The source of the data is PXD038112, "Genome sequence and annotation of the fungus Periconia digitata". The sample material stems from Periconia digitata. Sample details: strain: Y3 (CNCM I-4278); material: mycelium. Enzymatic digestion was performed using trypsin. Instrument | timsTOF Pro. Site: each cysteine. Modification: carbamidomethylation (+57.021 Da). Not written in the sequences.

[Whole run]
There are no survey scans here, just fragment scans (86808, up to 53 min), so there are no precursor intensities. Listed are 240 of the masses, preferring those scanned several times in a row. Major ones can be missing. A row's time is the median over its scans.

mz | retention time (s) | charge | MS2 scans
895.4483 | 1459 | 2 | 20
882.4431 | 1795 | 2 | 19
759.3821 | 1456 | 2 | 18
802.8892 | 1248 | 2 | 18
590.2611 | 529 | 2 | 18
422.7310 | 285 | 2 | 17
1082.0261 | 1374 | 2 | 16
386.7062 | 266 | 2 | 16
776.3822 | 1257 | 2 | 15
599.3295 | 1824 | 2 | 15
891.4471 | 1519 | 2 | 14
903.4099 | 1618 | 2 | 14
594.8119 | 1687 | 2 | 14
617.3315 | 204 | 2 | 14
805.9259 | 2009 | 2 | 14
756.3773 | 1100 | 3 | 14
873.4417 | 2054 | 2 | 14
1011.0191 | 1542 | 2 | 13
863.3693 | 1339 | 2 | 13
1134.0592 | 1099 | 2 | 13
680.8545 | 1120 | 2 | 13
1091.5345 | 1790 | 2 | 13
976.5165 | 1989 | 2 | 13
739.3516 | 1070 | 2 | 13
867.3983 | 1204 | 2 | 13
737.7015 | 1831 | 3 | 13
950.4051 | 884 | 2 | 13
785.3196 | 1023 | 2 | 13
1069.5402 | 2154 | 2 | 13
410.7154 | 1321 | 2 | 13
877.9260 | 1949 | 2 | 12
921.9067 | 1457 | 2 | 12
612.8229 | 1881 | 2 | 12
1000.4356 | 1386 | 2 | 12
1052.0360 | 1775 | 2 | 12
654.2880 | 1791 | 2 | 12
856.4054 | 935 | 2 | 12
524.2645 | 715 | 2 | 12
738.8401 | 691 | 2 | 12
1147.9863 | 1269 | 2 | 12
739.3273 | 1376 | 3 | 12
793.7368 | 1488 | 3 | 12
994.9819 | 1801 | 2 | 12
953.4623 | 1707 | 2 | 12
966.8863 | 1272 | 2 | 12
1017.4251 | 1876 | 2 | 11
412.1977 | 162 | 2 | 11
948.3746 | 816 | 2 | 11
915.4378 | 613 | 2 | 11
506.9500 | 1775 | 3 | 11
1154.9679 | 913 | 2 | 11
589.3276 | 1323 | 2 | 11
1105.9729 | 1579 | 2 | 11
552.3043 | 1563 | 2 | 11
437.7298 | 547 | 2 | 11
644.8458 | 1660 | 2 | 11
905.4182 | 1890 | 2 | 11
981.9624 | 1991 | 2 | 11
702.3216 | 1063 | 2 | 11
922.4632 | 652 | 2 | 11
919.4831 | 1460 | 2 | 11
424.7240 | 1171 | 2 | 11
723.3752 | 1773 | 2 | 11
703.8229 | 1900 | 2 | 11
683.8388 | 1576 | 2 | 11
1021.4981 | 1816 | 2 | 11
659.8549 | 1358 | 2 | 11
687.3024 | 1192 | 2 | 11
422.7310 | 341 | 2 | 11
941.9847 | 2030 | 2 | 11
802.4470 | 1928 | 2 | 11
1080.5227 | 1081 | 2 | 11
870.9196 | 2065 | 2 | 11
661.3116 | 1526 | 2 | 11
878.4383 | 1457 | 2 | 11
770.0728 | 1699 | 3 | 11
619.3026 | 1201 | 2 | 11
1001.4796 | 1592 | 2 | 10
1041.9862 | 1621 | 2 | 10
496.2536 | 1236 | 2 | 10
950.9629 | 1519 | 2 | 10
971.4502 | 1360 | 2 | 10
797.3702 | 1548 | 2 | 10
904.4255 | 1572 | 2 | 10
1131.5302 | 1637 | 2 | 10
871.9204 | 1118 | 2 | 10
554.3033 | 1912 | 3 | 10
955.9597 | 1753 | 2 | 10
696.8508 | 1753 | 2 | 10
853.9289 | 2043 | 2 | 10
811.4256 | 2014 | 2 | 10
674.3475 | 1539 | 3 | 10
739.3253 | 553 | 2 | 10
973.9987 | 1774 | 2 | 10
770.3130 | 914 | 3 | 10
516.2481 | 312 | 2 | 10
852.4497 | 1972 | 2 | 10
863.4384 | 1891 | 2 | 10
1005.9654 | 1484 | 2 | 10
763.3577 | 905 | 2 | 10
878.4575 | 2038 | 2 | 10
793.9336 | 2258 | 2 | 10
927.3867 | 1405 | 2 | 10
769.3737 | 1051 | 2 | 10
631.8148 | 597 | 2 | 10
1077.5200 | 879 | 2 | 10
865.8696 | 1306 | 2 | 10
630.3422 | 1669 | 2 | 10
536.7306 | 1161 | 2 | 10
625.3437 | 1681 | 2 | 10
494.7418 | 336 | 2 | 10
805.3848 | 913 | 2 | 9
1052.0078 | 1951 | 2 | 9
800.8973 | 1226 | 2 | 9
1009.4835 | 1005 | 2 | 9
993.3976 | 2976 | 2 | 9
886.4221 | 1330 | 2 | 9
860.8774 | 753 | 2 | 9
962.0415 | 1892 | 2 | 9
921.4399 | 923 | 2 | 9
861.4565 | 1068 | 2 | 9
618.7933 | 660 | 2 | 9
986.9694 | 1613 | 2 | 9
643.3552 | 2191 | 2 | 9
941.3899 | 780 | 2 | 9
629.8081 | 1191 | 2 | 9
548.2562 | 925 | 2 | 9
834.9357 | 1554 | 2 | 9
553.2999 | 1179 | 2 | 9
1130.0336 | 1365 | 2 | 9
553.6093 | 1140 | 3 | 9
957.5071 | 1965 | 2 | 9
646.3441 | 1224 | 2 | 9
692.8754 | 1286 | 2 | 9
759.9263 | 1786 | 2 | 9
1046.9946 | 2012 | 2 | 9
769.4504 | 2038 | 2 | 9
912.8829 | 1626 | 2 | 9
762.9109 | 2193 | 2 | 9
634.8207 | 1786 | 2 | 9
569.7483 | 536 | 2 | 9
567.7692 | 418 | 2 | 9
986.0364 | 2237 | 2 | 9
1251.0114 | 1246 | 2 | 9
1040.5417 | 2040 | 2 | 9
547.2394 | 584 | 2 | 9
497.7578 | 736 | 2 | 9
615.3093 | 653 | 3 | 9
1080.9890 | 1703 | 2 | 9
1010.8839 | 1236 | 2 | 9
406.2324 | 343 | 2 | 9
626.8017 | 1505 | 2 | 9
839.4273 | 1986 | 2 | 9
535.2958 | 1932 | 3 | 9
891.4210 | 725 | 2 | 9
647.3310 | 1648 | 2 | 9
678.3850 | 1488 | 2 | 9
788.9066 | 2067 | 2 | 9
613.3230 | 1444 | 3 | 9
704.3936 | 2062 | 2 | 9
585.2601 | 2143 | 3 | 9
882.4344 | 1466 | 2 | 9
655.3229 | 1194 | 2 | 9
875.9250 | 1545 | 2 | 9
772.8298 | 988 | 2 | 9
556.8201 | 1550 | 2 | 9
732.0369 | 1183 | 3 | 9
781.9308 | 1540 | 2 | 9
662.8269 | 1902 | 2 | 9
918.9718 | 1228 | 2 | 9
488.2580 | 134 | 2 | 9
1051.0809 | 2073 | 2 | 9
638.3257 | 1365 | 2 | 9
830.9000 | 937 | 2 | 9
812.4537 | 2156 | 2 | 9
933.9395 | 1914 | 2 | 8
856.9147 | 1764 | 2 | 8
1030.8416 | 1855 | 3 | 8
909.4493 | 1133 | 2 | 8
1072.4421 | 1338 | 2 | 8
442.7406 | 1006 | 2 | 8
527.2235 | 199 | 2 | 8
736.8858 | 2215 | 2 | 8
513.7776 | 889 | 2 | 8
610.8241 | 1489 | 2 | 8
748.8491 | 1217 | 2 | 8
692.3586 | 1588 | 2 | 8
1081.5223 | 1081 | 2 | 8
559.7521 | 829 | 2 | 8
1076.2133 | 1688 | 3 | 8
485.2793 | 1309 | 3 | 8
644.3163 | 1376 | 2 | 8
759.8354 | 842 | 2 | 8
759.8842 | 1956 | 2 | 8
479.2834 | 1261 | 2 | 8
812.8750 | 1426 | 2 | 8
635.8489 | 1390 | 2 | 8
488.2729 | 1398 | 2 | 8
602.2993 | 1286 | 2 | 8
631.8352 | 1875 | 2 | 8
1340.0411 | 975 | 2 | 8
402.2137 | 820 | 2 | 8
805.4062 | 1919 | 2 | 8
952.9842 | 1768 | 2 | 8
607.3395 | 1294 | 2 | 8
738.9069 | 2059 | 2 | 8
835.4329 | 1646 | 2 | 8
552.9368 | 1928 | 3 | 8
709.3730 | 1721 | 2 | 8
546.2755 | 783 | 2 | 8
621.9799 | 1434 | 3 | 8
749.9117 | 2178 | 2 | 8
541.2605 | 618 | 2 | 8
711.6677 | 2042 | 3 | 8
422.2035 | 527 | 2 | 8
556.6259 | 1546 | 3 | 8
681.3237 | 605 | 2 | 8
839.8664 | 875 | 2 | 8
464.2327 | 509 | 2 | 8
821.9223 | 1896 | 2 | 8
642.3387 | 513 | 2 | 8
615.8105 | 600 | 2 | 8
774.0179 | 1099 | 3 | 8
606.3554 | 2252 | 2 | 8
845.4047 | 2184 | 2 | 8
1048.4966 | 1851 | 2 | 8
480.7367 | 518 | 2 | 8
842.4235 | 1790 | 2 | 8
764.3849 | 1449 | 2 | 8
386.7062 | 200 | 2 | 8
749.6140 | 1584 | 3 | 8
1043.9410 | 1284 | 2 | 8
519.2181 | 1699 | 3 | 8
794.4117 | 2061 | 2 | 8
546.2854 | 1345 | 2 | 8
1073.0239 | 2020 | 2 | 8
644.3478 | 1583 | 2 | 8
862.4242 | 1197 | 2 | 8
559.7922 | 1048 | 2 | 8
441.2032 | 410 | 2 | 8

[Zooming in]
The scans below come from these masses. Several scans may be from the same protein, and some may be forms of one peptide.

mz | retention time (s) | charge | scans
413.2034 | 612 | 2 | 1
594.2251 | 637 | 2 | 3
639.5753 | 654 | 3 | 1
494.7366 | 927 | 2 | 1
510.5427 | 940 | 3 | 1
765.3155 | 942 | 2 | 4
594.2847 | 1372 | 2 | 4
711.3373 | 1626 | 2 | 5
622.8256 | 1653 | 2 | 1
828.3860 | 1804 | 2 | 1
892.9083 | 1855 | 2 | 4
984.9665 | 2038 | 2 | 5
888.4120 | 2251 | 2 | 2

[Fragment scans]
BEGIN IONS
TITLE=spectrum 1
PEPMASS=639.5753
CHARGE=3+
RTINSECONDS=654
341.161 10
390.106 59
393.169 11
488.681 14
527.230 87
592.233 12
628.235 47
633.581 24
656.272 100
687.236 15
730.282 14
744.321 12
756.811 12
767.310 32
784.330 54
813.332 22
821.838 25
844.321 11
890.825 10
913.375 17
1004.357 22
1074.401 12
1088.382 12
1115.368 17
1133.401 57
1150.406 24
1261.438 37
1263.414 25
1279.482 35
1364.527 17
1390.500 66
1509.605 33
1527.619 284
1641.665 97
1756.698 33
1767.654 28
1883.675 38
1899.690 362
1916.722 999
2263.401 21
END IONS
Fragment ions: 390.106 [b3], 527.230 [y5], 633.581 [parent-H2O^3], 656.272 [y6], 687.236 [b11-NH3^2], 730.282 [b6], 767.310 [y7-NH3], 784.330 [y7], 844.321 [b7], 913.375 [y8], 1004.357 [b8], 1115.368 [b9-H2O], 1133.401 [b9], 1261.438 [b10], 1390.500 [b11], 1509.605 [y13-H2O], 1527.619 [y13], 1641.665 [y14], 1756.698 [y15], 1916.722 [parent]
Peptide matches: {"CDNPDKNCEQEGWAGH": "99%"}

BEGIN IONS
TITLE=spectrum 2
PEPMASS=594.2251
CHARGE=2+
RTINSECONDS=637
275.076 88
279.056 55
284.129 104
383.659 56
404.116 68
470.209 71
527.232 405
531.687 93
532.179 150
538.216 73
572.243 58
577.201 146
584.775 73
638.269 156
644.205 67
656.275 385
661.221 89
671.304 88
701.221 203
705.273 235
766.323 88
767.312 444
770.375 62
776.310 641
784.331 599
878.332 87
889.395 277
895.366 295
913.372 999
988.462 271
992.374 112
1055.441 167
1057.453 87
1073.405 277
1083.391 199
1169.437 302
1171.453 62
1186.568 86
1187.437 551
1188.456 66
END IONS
Against scan 1, the neutral mass is about 729.27 Da lighter. The peaks in common include that scan's y5, y6, y7 and y8. Moved by the same mass: scan 1's b10 to 532.179 (b4 here), b11 to 661.221 (b5 here).
Fragment ions: 275.076 [b2], 284.129 [y3], 383.659 [y7-H2O^2], 404.116 [b3], 470.209 [y4], 527.232 [y5], 532.179 [b4], 638.269 [y6-H2O], 656.275 [y6], 661.221 [b5], 701.221 [b6-NH3], 766.323 [y7-H2O], 767.312 [y7-NH3], 784.331 [y7], 895.366 [y8-H2O], 913.372 [y8], 1073.405 [y9], 1187.437 [parent]
Peptide matches: {"NCEQEGWAGH": "99%"}

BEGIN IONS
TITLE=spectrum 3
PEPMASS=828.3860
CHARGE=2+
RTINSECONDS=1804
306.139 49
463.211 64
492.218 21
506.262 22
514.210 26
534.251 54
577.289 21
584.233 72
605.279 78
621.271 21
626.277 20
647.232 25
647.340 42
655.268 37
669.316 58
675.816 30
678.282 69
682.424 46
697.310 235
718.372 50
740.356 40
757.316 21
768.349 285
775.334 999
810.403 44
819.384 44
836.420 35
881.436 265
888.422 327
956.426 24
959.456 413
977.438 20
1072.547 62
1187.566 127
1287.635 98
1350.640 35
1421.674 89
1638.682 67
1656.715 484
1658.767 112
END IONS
Fragment ions: 306.139 [b3], 492.218 [y5], 584.233 [b5], 621.271 [y6], 669.316 [a6], 675.816 [y13^2], 678.282 [y7], 697.310 [b6], 740.356 [a7], 757.316 [y8-H2O], 768.349 [b7], 775.334 [y8], 819.384 [parent-H2O^2], 881.436 [b8], 888.422 [y9], 959.456 [y10], 1072.547 [y11], 1187.566 [y12], 1350.640 [y13], 1421.674 [y14]
Peptide matches: {"AYAYDIALPGEGCAGK": "99%"}

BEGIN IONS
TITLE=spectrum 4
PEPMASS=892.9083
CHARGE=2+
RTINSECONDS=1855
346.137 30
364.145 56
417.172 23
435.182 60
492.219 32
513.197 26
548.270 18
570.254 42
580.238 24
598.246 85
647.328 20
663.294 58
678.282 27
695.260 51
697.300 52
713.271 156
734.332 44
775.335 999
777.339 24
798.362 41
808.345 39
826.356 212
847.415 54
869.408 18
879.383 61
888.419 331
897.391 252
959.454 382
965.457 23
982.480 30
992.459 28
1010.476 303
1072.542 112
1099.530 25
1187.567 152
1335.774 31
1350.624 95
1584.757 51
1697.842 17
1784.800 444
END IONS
Relative to scan 3, this peptide measures about 129.04 Da heavier. The peaks in common include that scan's y5, y7, y8, y9, y10, y11 and y12. Shifted by that mass: scan 3's b3 to 435.182 (b4 here), b5 to 713.271 (b6 here), b6 to 826.356 (b7 here), b7 to 897.391 (b8 here), b8 to 1010.476 (b9 here).
Fragment ions: 346.137 [b3-H2O], 364.145 [b3], 417.172 [b4-H2O], 435.182 [b4], 492.219 [y5], 513.197 [int YAYD], 570.254 [a5], 580.238 [b5-H2O], 598.246 [b5], 678.282 [y7], 695.260 [b6-H2O], 713.271 [b6], 775.335 [y8], 798.362 [a7], 808.345 [b7-H2O], 826.356 [b7], 879.383 [b8-H2O], 888.419 [y9], 897.391 [b8], 959.454 [y10], 982.480 [a9], 992.459 [b9-H2O], 1010.476 [b9], 1072.542 [y11], 1187.567 [y12], 1350.624 [b13], 1784.800 [parent]
Peptide matches: {"EAYAYDIALPGEGCAGK": "99%"}

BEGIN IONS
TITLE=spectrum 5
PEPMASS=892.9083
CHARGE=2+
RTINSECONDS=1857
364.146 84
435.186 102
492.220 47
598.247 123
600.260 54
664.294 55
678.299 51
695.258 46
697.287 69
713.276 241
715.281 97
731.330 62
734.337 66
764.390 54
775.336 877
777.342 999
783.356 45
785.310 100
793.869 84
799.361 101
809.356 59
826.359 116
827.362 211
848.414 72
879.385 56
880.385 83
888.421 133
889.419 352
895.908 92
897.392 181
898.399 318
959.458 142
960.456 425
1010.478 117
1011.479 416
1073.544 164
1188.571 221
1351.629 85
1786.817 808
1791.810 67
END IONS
The same precursor as scan 4 and at about the same time. The peaks in common include scan 4's b6, b7, b8, b9, y5, y8, y9 and y10.
Fragment ions: 364.146 [b3], 435.186 [b4], 492.220 [y5], 598.247 [b5], 695.258 [b6-H2O], 713.276 [b6], 775.336 [y8], 826.359 [b7], 879.385 [b8-H2O], 888.421 [y9], 897.392 [b8], 959.458 [y10], 1010.478 [b9]
Peptide matches: {"EAYAYDIALPGEGCAGK": "99%"}

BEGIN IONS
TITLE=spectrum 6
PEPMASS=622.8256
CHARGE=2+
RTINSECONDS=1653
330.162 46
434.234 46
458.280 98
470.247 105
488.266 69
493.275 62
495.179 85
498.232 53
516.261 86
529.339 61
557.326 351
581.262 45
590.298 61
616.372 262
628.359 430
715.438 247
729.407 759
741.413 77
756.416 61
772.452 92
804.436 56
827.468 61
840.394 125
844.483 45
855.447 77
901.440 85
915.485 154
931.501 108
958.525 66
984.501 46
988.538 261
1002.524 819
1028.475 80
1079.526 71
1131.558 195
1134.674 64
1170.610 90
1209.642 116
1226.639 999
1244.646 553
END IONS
Fragment ions: 330.162 [b3], 498.232 [b4-H2O], 557.326 [y5], 628.359 [y6], 729.407 [y7], 915.485 [y8], 984.501 [y9-H2O], 1002.524 [y9], 1131.558 [y10], 1244.646 [parent]
Peptide matches: {"LESWTAPELAK": "99%"}

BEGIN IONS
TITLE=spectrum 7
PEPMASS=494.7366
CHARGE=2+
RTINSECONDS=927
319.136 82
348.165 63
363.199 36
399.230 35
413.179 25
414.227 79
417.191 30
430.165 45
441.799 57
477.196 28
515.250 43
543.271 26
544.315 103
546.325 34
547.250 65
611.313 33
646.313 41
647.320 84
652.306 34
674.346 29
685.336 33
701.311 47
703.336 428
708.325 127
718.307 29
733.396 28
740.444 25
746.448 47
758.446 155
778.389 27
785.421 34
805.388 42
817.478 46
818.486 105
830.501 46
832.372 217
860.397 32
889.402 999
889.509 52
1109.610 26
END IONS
Fragment ions: 319.136 [y2], 430.165 [y3-H2O], 547.250 [y4], 646.313 [y5], 685.336 [y6-H2O], 703.336 [y6], 832.372 [y7], 889.402 [y8]
Peptide matches: {"VGEGVVEHY": "99%"}

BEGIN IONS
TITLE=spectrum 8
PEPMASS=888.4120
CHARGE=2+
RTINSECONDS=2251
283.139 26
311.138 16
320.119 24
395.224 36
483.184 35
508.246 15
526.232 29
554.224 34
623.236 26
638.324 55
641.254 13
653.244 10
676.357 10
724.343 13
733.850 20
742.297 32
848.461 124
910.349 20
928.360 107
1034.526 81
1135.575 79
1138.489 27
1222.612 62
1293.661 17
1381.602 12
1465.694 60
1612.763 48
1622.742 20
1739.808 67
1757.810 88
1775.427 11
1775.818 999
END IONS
Fragment ions: 283.139 [a2], 311.138 [b2], 395.224 [y3], 483.184 [b4], 554.224 [b5], 623.236 [b6-H2O], 638.324 [y5], 641.254 [b6], 724.343 [y14-H2O^2], 742.297 [b7], 848.461 [y7], 910.349 [b9-H2O], 928.360 [b9], 1034.526 [y9], 1135.575 [y10], 1138.489 [b11], 1222.612 [y11], 1293.661 [y12], 1381.602 [b13], 1465.694 [y14], 1612.763 [y15], 1775.818 [parent]
Peptide matches: {"YFGN[Deamidated]ASTGEPLGWFTK": "98%"}

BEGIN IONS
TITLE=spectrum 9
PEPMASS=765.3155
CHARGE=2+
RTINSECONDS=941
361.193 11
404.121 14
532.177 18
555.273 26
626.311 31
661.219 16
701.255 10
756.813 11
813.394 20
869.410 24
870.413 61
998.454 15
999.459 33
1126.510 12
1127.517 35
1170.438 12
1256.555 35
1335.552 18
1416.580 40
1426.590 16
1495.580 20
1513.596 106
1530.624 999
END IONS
Compared with scan 2, this peptide measures about 342.18 Da heavier. Shared peaks include that scan's b3, b4 and b5. Moved by the same mass: scan 2's y3 to 626.311 (y5 here), y5 to 869.410 (y7 here), y6 to 998.454 (y8 here), y7 to 1126.510 (y9 here).
Fragment ions: 361.193 [y2], 404.121 [b3], 532.177 [b4], 555.273 [y4], 626.311 [y5], 661.219 [b5], 869.410 [y7], 998.454 [y8], 1126.510 [y9]
Peptide matches: {"NCEQEGWAGHWR": "90%"}

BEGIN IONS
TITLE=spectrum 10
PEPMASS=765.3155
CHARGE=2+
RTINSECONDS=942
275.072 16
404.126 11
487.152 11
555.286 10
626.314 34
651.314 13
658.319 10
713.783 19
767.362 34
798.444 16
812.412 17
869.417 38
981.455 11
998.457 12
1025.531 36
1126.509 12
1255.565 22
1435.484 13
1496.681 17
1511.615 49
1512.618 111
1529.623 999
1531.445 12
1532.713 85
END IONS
The same precursor as scan 9 and at about the same time. Shared peaks include that scan's b3, y4, y5, y7, y8 and y9.
Fragment ions: 404.126 [b3], 555.286 [y4], 626.314 [y5], 869.417 [y7], 998.457 [y8], 1126.509 [y9], 1255.565 [y10]
Peptide matches: {"NCEQEGWAGHWR": "90%"}

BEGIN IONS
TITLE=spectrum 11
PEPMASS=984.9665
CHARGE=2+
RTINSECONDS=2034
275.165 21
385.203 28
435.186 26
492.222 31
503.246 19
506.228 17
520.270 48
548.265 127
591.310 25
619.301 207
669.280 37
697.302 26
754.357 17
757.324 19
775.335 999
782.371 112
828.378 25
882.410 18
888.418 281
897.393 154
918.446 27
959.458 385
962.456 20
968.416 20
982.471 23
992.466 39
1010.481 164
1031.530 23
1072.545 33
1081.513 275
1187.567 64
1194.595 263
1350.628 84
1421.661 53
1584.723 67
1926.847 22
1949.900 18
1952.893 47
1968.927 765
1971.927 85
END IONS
Compared with scan 4, the neutral mass is about 184.12 Da heavier. The peaks in common include that scan's y5, y8, y9, y10, y11 and y12. Shifted by that mass: scan 4's b3 to 548.265 (b5 here), b4 to 619.301 (b6 here), b5 to 782.371 (b7 here), b6 to 897.393 (b8 here), b7 to 1010.481 (b9 here).
Fragment ions: 275.165 [y3], 385.203 [b4], 435.186 [int EAYA], 492.222 [y5], 520.270 [a5], 548.265 [b5], 591.310 [a6], 619.301 [b6], 757.324 [y8-H2O], 775.335 [y8], 782.371 [b7], 828.378 [y16^2], 888.418 [y9], 897.393 [b8], 959.458 [y10], 992.466 [b9-H2O], 1010.481 [b9], 1072.545 [y11], 1081.513 [b10], 1187.567 [y12], 1194.595 [b11], 1350.628 [y13], 1421.661 [y14], 1584.723 [y15], 1968.927 [parent]
Peptide matches: {"ALEAYAYDIALPGEGCAGK": "99%"}

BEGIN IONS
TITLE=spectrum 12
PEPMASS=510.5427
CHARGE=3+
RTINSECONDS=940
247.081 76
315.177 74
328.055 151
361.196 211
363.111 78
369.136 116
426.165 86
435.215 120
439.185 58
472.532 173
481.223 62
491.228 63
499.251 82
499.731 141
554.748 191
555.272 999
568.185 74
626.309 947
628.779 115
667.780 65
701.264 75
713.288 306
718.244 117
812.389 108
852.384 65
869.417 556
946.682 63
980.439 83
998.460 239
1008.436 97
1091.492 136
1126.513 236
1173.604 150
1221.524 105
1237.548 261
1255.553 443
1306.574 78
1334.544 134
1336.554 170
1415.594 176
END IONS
Same neutral mass as scan 9, at another charge and at about the same time. The peaks in common include scan 9's y2, y4, y5, y7, y8 and y9.
Fragment ions: 361.196 [y2], 435.215 [y7^2], 472.532 [y11^3], 481.223 [y3-NH3], 491.228 [y8-NH3^2], 499.731 [y8^2], 554.748 [y9-H2O^2], 555.272 [y4], 626.309 [y5], 718.244 [b6], 812.389 [y6], 852.384 [y7-NH3], 869.417 [y7], 980.439 [y8-H2O], 998.460 [y8], 1126.513 [y9], 1237.548 [y10-H2O], 1255.553 [y10], 1415.594 [y11]
Peptide matches: {"NCEQEGWAGHWR": "99%"}

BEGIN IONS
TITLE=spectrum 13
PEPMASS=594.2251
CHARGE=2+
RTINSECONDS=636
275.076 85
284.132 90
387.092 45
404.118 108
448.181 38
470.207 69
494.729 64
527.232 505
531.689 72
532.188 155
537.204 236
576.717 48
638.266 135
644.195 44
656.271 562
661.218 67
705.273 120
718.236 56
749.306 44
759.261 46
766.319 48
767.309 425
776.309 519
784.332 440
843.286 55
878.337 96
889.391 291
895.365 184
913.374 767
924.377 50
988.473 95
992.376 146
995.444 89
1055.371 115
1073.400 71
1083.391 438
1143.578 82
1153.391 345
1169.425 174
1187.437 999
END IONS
The same precursor as scan 2 and at about the same time. Shared peaks include scan 2's b5, y3, y4, y5, y6, y7, y8 and y9.
Fragment ions: 275.076 [b2], 284.132 [y3], 387.092 [b3-NH3], 404.118 [b3], 448.181 [y8-H2O^2], 470.207 [y4], 527.232 [y5], 532.188 [b4], 537.204 [y9^2], 638.266 [y6-H2O], 644.195 [b5-NH3], 656.271 [y6], 661.218 [b5], 718.236 [b6], 766.319 [y7-H2O], 767.309 [y7-NH3], 784.332 [y7], 895.365 [y8-H2O], 913.374 [y8], 1055.371 [y9-H2O], 1073.400 [y9], 1187.437 [parent]
Peptide matches: {"NCEQEGWAGH": "99%"}

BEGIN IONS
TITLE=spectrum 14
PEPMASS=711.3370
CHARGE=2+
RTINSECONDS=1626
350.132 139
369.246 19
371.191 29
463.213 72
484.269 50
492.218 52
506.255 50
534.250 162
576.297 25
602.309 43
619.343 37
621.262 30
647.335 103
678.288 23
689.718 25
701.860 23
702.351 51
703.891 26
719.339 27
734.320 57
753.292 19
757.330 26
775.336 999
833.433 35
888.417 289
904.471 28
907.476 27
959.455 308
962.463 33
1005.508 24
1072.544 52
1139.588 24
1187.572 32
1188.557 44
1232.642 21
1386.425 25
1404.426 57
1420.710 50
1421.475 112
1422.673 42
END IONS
Against scan 3, this peptide measures about 234.10 Da lighter. Recurring here: that scan's y5, y6, y7, y8, y9, y10, y11 and y12. Moved by the same mass: that scan's b5 to 350.132 (b3 here), b6 to 463.213 (b4 here), b7 to 534.250 (b5 here), b8 to 647.335 (b6 here).
Fragment ions: 350.132 [b3], 463.213 [b4], 492.218 [y5], 506.255 [a5], 534.250 [b5], 619.343 [a6], 621.262 [y6], 647.335 [b6], 678.288 [y7], 757.330 [y8-H2O], 775.336 [y8], 888.417 [y9], 959.455 [y10], 1072.544 [y11], 1187.572 [y12]
Peptide matches: {"AYDIALPGEGCAGK": "99%"}

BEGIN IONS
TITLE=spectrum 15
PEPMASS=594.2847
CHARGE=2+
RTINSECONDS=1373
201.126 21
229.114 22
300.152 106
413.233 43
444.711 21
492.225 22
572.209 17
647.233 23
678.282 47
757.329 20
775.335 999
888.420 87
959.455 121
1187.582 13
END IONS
Against scan 14, this peptide measures about 234.10 Da lighter. Shared peaks include scan 14's y5, y7, y8, y9 and y10. Moved by the same mass: that scan's b4 to 229.114 (b2 here), b5 to 300.152 (b3 here), b6 to 413.233 (b4 here).
Fragment ions: 201.126 [a2], 229.114 [b2], 300.152 [b3], 413.233 [b4], 444.711 [y9^2], 492.225 [y5], 572.209 [int PGEGCA], 678.282 [y7], 757.329 [y8-H2O], 775.335 [y8], 888.420 [y9], 959.455 [y10]
Peptide matches: {"DIALPGEGCAGK": "90%"}

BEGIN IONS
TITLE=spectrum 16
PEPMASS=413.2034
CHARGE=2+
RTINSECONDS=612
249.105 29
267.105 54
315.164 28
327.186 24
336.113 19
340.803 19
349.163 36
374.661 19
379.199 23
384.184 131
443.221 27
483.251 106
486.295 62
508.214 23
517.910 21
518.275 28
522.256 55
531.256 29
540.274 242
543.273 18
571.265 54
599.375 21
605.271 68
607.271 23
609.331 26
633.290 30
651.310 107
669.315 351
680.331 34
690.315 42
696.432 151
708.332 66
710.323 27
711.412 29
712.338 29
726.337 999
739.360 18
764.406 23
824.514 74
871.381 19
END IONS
Against scan 7, the neutral mass is about 163.07 Da lighter. Shifted by that mass: scan 7's y4 to 384.184 (y3 here), y5 to 483.251 (y4 here), y6 to 540.274 (y5 here), y7 to 669.315 (y6 here), y8 to 726.337 (y7 here).
Fragment ions: 267.105 [y2-H2O], 384.184 [y3], 483.251 [y4], 540.274 [y5], 651.310 [y6-H2O], 669.315 [y6], 708.332 [y7-H2O], 726.337 [y7]
Peptide matches: {"VGEGVVEH": "99%"}

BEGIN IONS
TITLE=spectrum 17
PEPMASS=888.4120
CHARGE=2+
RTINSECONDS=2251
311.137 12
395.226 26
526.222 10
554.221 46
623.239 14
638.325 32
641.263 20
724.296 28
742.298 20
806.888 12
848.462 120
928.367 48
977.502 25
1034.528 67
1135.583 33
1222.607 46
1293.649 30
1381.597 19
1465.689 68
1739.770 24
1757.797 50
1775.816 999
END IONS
The same precursor as scan 8 and at about the same time. Shared peaks include scan 8's y3, y5, y7, y9, y10, y11, y12 and y14.
Fragment ions: 311.137 [b2], 395.226 [y3], 554.221 [b5], 623.239 [b6-H2O], 638.325 [y5], 641.263 [b6], 724.296 [b7-H2O], 742.298 [b7], 806.888 [y15^2], 848.462 [y7], 928.367 [b9], 977.502 [y8], 1034.528 [y9], 1135.583 [y10], 1222.607 [y11], 1293.649 [y12], 1381.597 [b13], 1465.689 [y14], 1775.816 [parent]
Peptide matches: {"YFGN[Deamidated]ASTGEPLGWFTK": "95%"}

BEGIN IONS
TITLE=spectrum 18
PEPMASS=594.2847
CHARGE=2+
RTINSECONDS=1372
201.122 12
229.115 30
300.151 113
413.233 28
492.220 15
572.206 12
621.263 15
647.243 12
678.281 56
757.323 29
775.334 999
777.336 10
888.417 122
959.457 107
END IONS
The same precursor as scan 15 and at about the same time. Shared peaks include that scan's b2, b3, b4, y5, y7, y8, y9 and y10.
Fragment ions: 201.122 [a2], 229.115 [b2], 300.151 [b3], 413.233 [b4], 492.220 [y5], 572.206 [int PGEGCA], 621.263 [y6], 678.281 [y7], 757.323 [y8-H2O], 775.334 [y8], 888.417 [y9], 959.457 [y10]
Peptide matches: {"DIALPGEGCAGK": "99%"}

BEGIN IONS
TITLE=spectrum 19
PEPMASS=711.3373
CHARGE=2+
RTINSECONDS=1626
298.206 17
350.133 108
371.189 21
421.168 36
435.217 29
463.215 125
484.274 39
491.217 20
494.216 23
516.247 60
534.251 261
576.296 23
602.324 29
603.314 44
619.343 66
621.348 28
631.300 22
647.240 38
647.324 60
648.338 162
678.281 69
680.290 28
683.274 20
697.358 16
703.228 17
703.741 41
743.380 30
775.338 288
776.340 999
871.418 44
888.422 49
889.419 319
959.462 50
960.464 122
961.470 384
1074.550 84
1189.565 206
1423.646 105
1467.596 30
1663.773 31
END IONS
The same precursor as scan 14 and at about the same time. Recurring here: scan 14's b3, b4, b5, y7, y8, y9 and y10.
Fragment ions: 350.133 [b3], 463.215 [b4], 516.247 [b5-H2O], 534.251 [b5], 678.281 [y7], 775.338 [y8], 888.422 [y9], 959.462 [y10]
Peptide matches: {"AYDIALPGEGCAGK": "90%"}

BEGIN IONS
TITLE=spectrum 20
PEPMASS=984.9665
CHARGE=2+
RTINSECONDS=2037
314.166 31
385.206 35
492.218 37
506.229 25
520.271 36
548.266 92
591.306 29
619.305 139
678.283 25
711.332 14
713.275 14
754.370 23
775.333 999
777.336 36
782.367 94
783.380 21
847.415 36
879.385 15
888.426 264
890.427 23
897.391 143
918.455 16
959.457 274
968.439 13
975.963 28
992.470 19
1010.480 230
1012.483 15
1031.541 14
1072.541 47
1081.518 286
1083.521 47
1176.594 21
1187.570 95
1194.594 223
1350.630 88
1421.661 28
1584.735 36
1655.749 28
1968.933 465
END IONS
The same precursor as scan 11 and at about the same time. The peaks in common include that scan's y8, y9, y10, y11, y12, y13, y14 and y15.
Fragment ions: 314.166 [b3], 385.206 [b4], 492.218 [y5], 520.271 [a5], 548.266 [b5], 591.306 [a6], 619.305 [b6], 678.283 [y7], 711.332 [y14^2], 754.370 [a7], 775.333 [y8], 782.367 [b7], 879.385 [b8-H2O], 888.426 [y9], 897.391 [b8], 959.457 [y10], 975.963 [parent-H2O^2], 992.470 [b9-H2O], 1010.480 [b9], 1072.541 [y11], 1081.518 [b10], 1176.594 [b11-H2O], 1187.570 [y12], 1194.594 [b11], 1350.630 [y13], 1421.661 [y14], 1584.735 [y15], 1655.749 [y16], 1968.933 [parent]
Peptide matches: {"ALEAYAYDIALPGEGCAGK": "99%"}

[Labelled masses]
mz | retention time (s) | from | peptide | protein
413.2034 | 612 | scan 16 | VGEGVVEH | Putative peptidase domain-containing protein (A0A9W4U5V0)
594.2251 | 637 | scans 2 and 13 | NCEQEGWAGH | Putative peptidase domain-containing protein (A0A9W4U5V0)
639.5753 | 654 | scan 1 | CDNPDKNCEQEGWAGH | Putative peptidase domain-containing protein (A0A9W4U5V0)
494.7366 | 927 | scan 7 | VGEGVVEHY | Putative peptidase domain-containing protein (A0A9W4U5V0)
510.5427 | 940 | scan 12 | NCEQEGWAGHWR | Putative peptidase domain-containing protein (A0A9W4U5V0)
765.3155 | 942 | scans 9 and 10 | NCEQEGWAGHWR | Putative peptidase domain-containing protein (A0A9W4U5V0)
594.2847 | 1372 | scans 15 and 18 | DIALPGEGCAGK | Putative peptidase domain-containing protein (A0A9W4U5V0)
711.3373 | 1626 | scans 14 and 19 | AYDIALPGEGCAGK | Putative peptidase domain-containing protein (A0A9W4U5V0)
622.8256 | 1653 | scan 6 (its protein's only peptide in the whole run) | LESWTAPELAK | AB hydrolase-1 domain-containing protein (A0A9W4USN3) (rests on one peptide)
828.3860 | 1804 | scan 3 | AYAYDIALPGEGCAGK | Putative peptidase domain-containing protein (A0A9W4U5V0)
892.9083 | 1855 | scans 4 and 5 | EAYAYDIALPGEGCAGK | Putative peptidase domain-containing protein (A0A9W4U5V0)
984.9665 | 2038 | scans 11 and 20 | ALEAYAYDIALPGEGCAGK | Putative peptidase domain-containing protein (A0A9W4U5V0)
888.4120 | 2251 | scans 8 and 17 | YFGN[Deamidated]ASTGEPLGWFTK | Putative peptidase domain-containing protein (A0A9W4U5V0)

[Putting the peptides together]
- Scans 1, 2, 3, 4, 5, 7, 8, 9, 10, 11, 12, 13, 14, 15, 16, 17, 18, 19 and 20: 11 peptides of Putative peptidase domain-containing protein (PDIGIT_LOCUS2863, A0A9W4U5V0). These scans cover residues 98-113, 126-143, 197-205 and 234-252 of its 310 residues.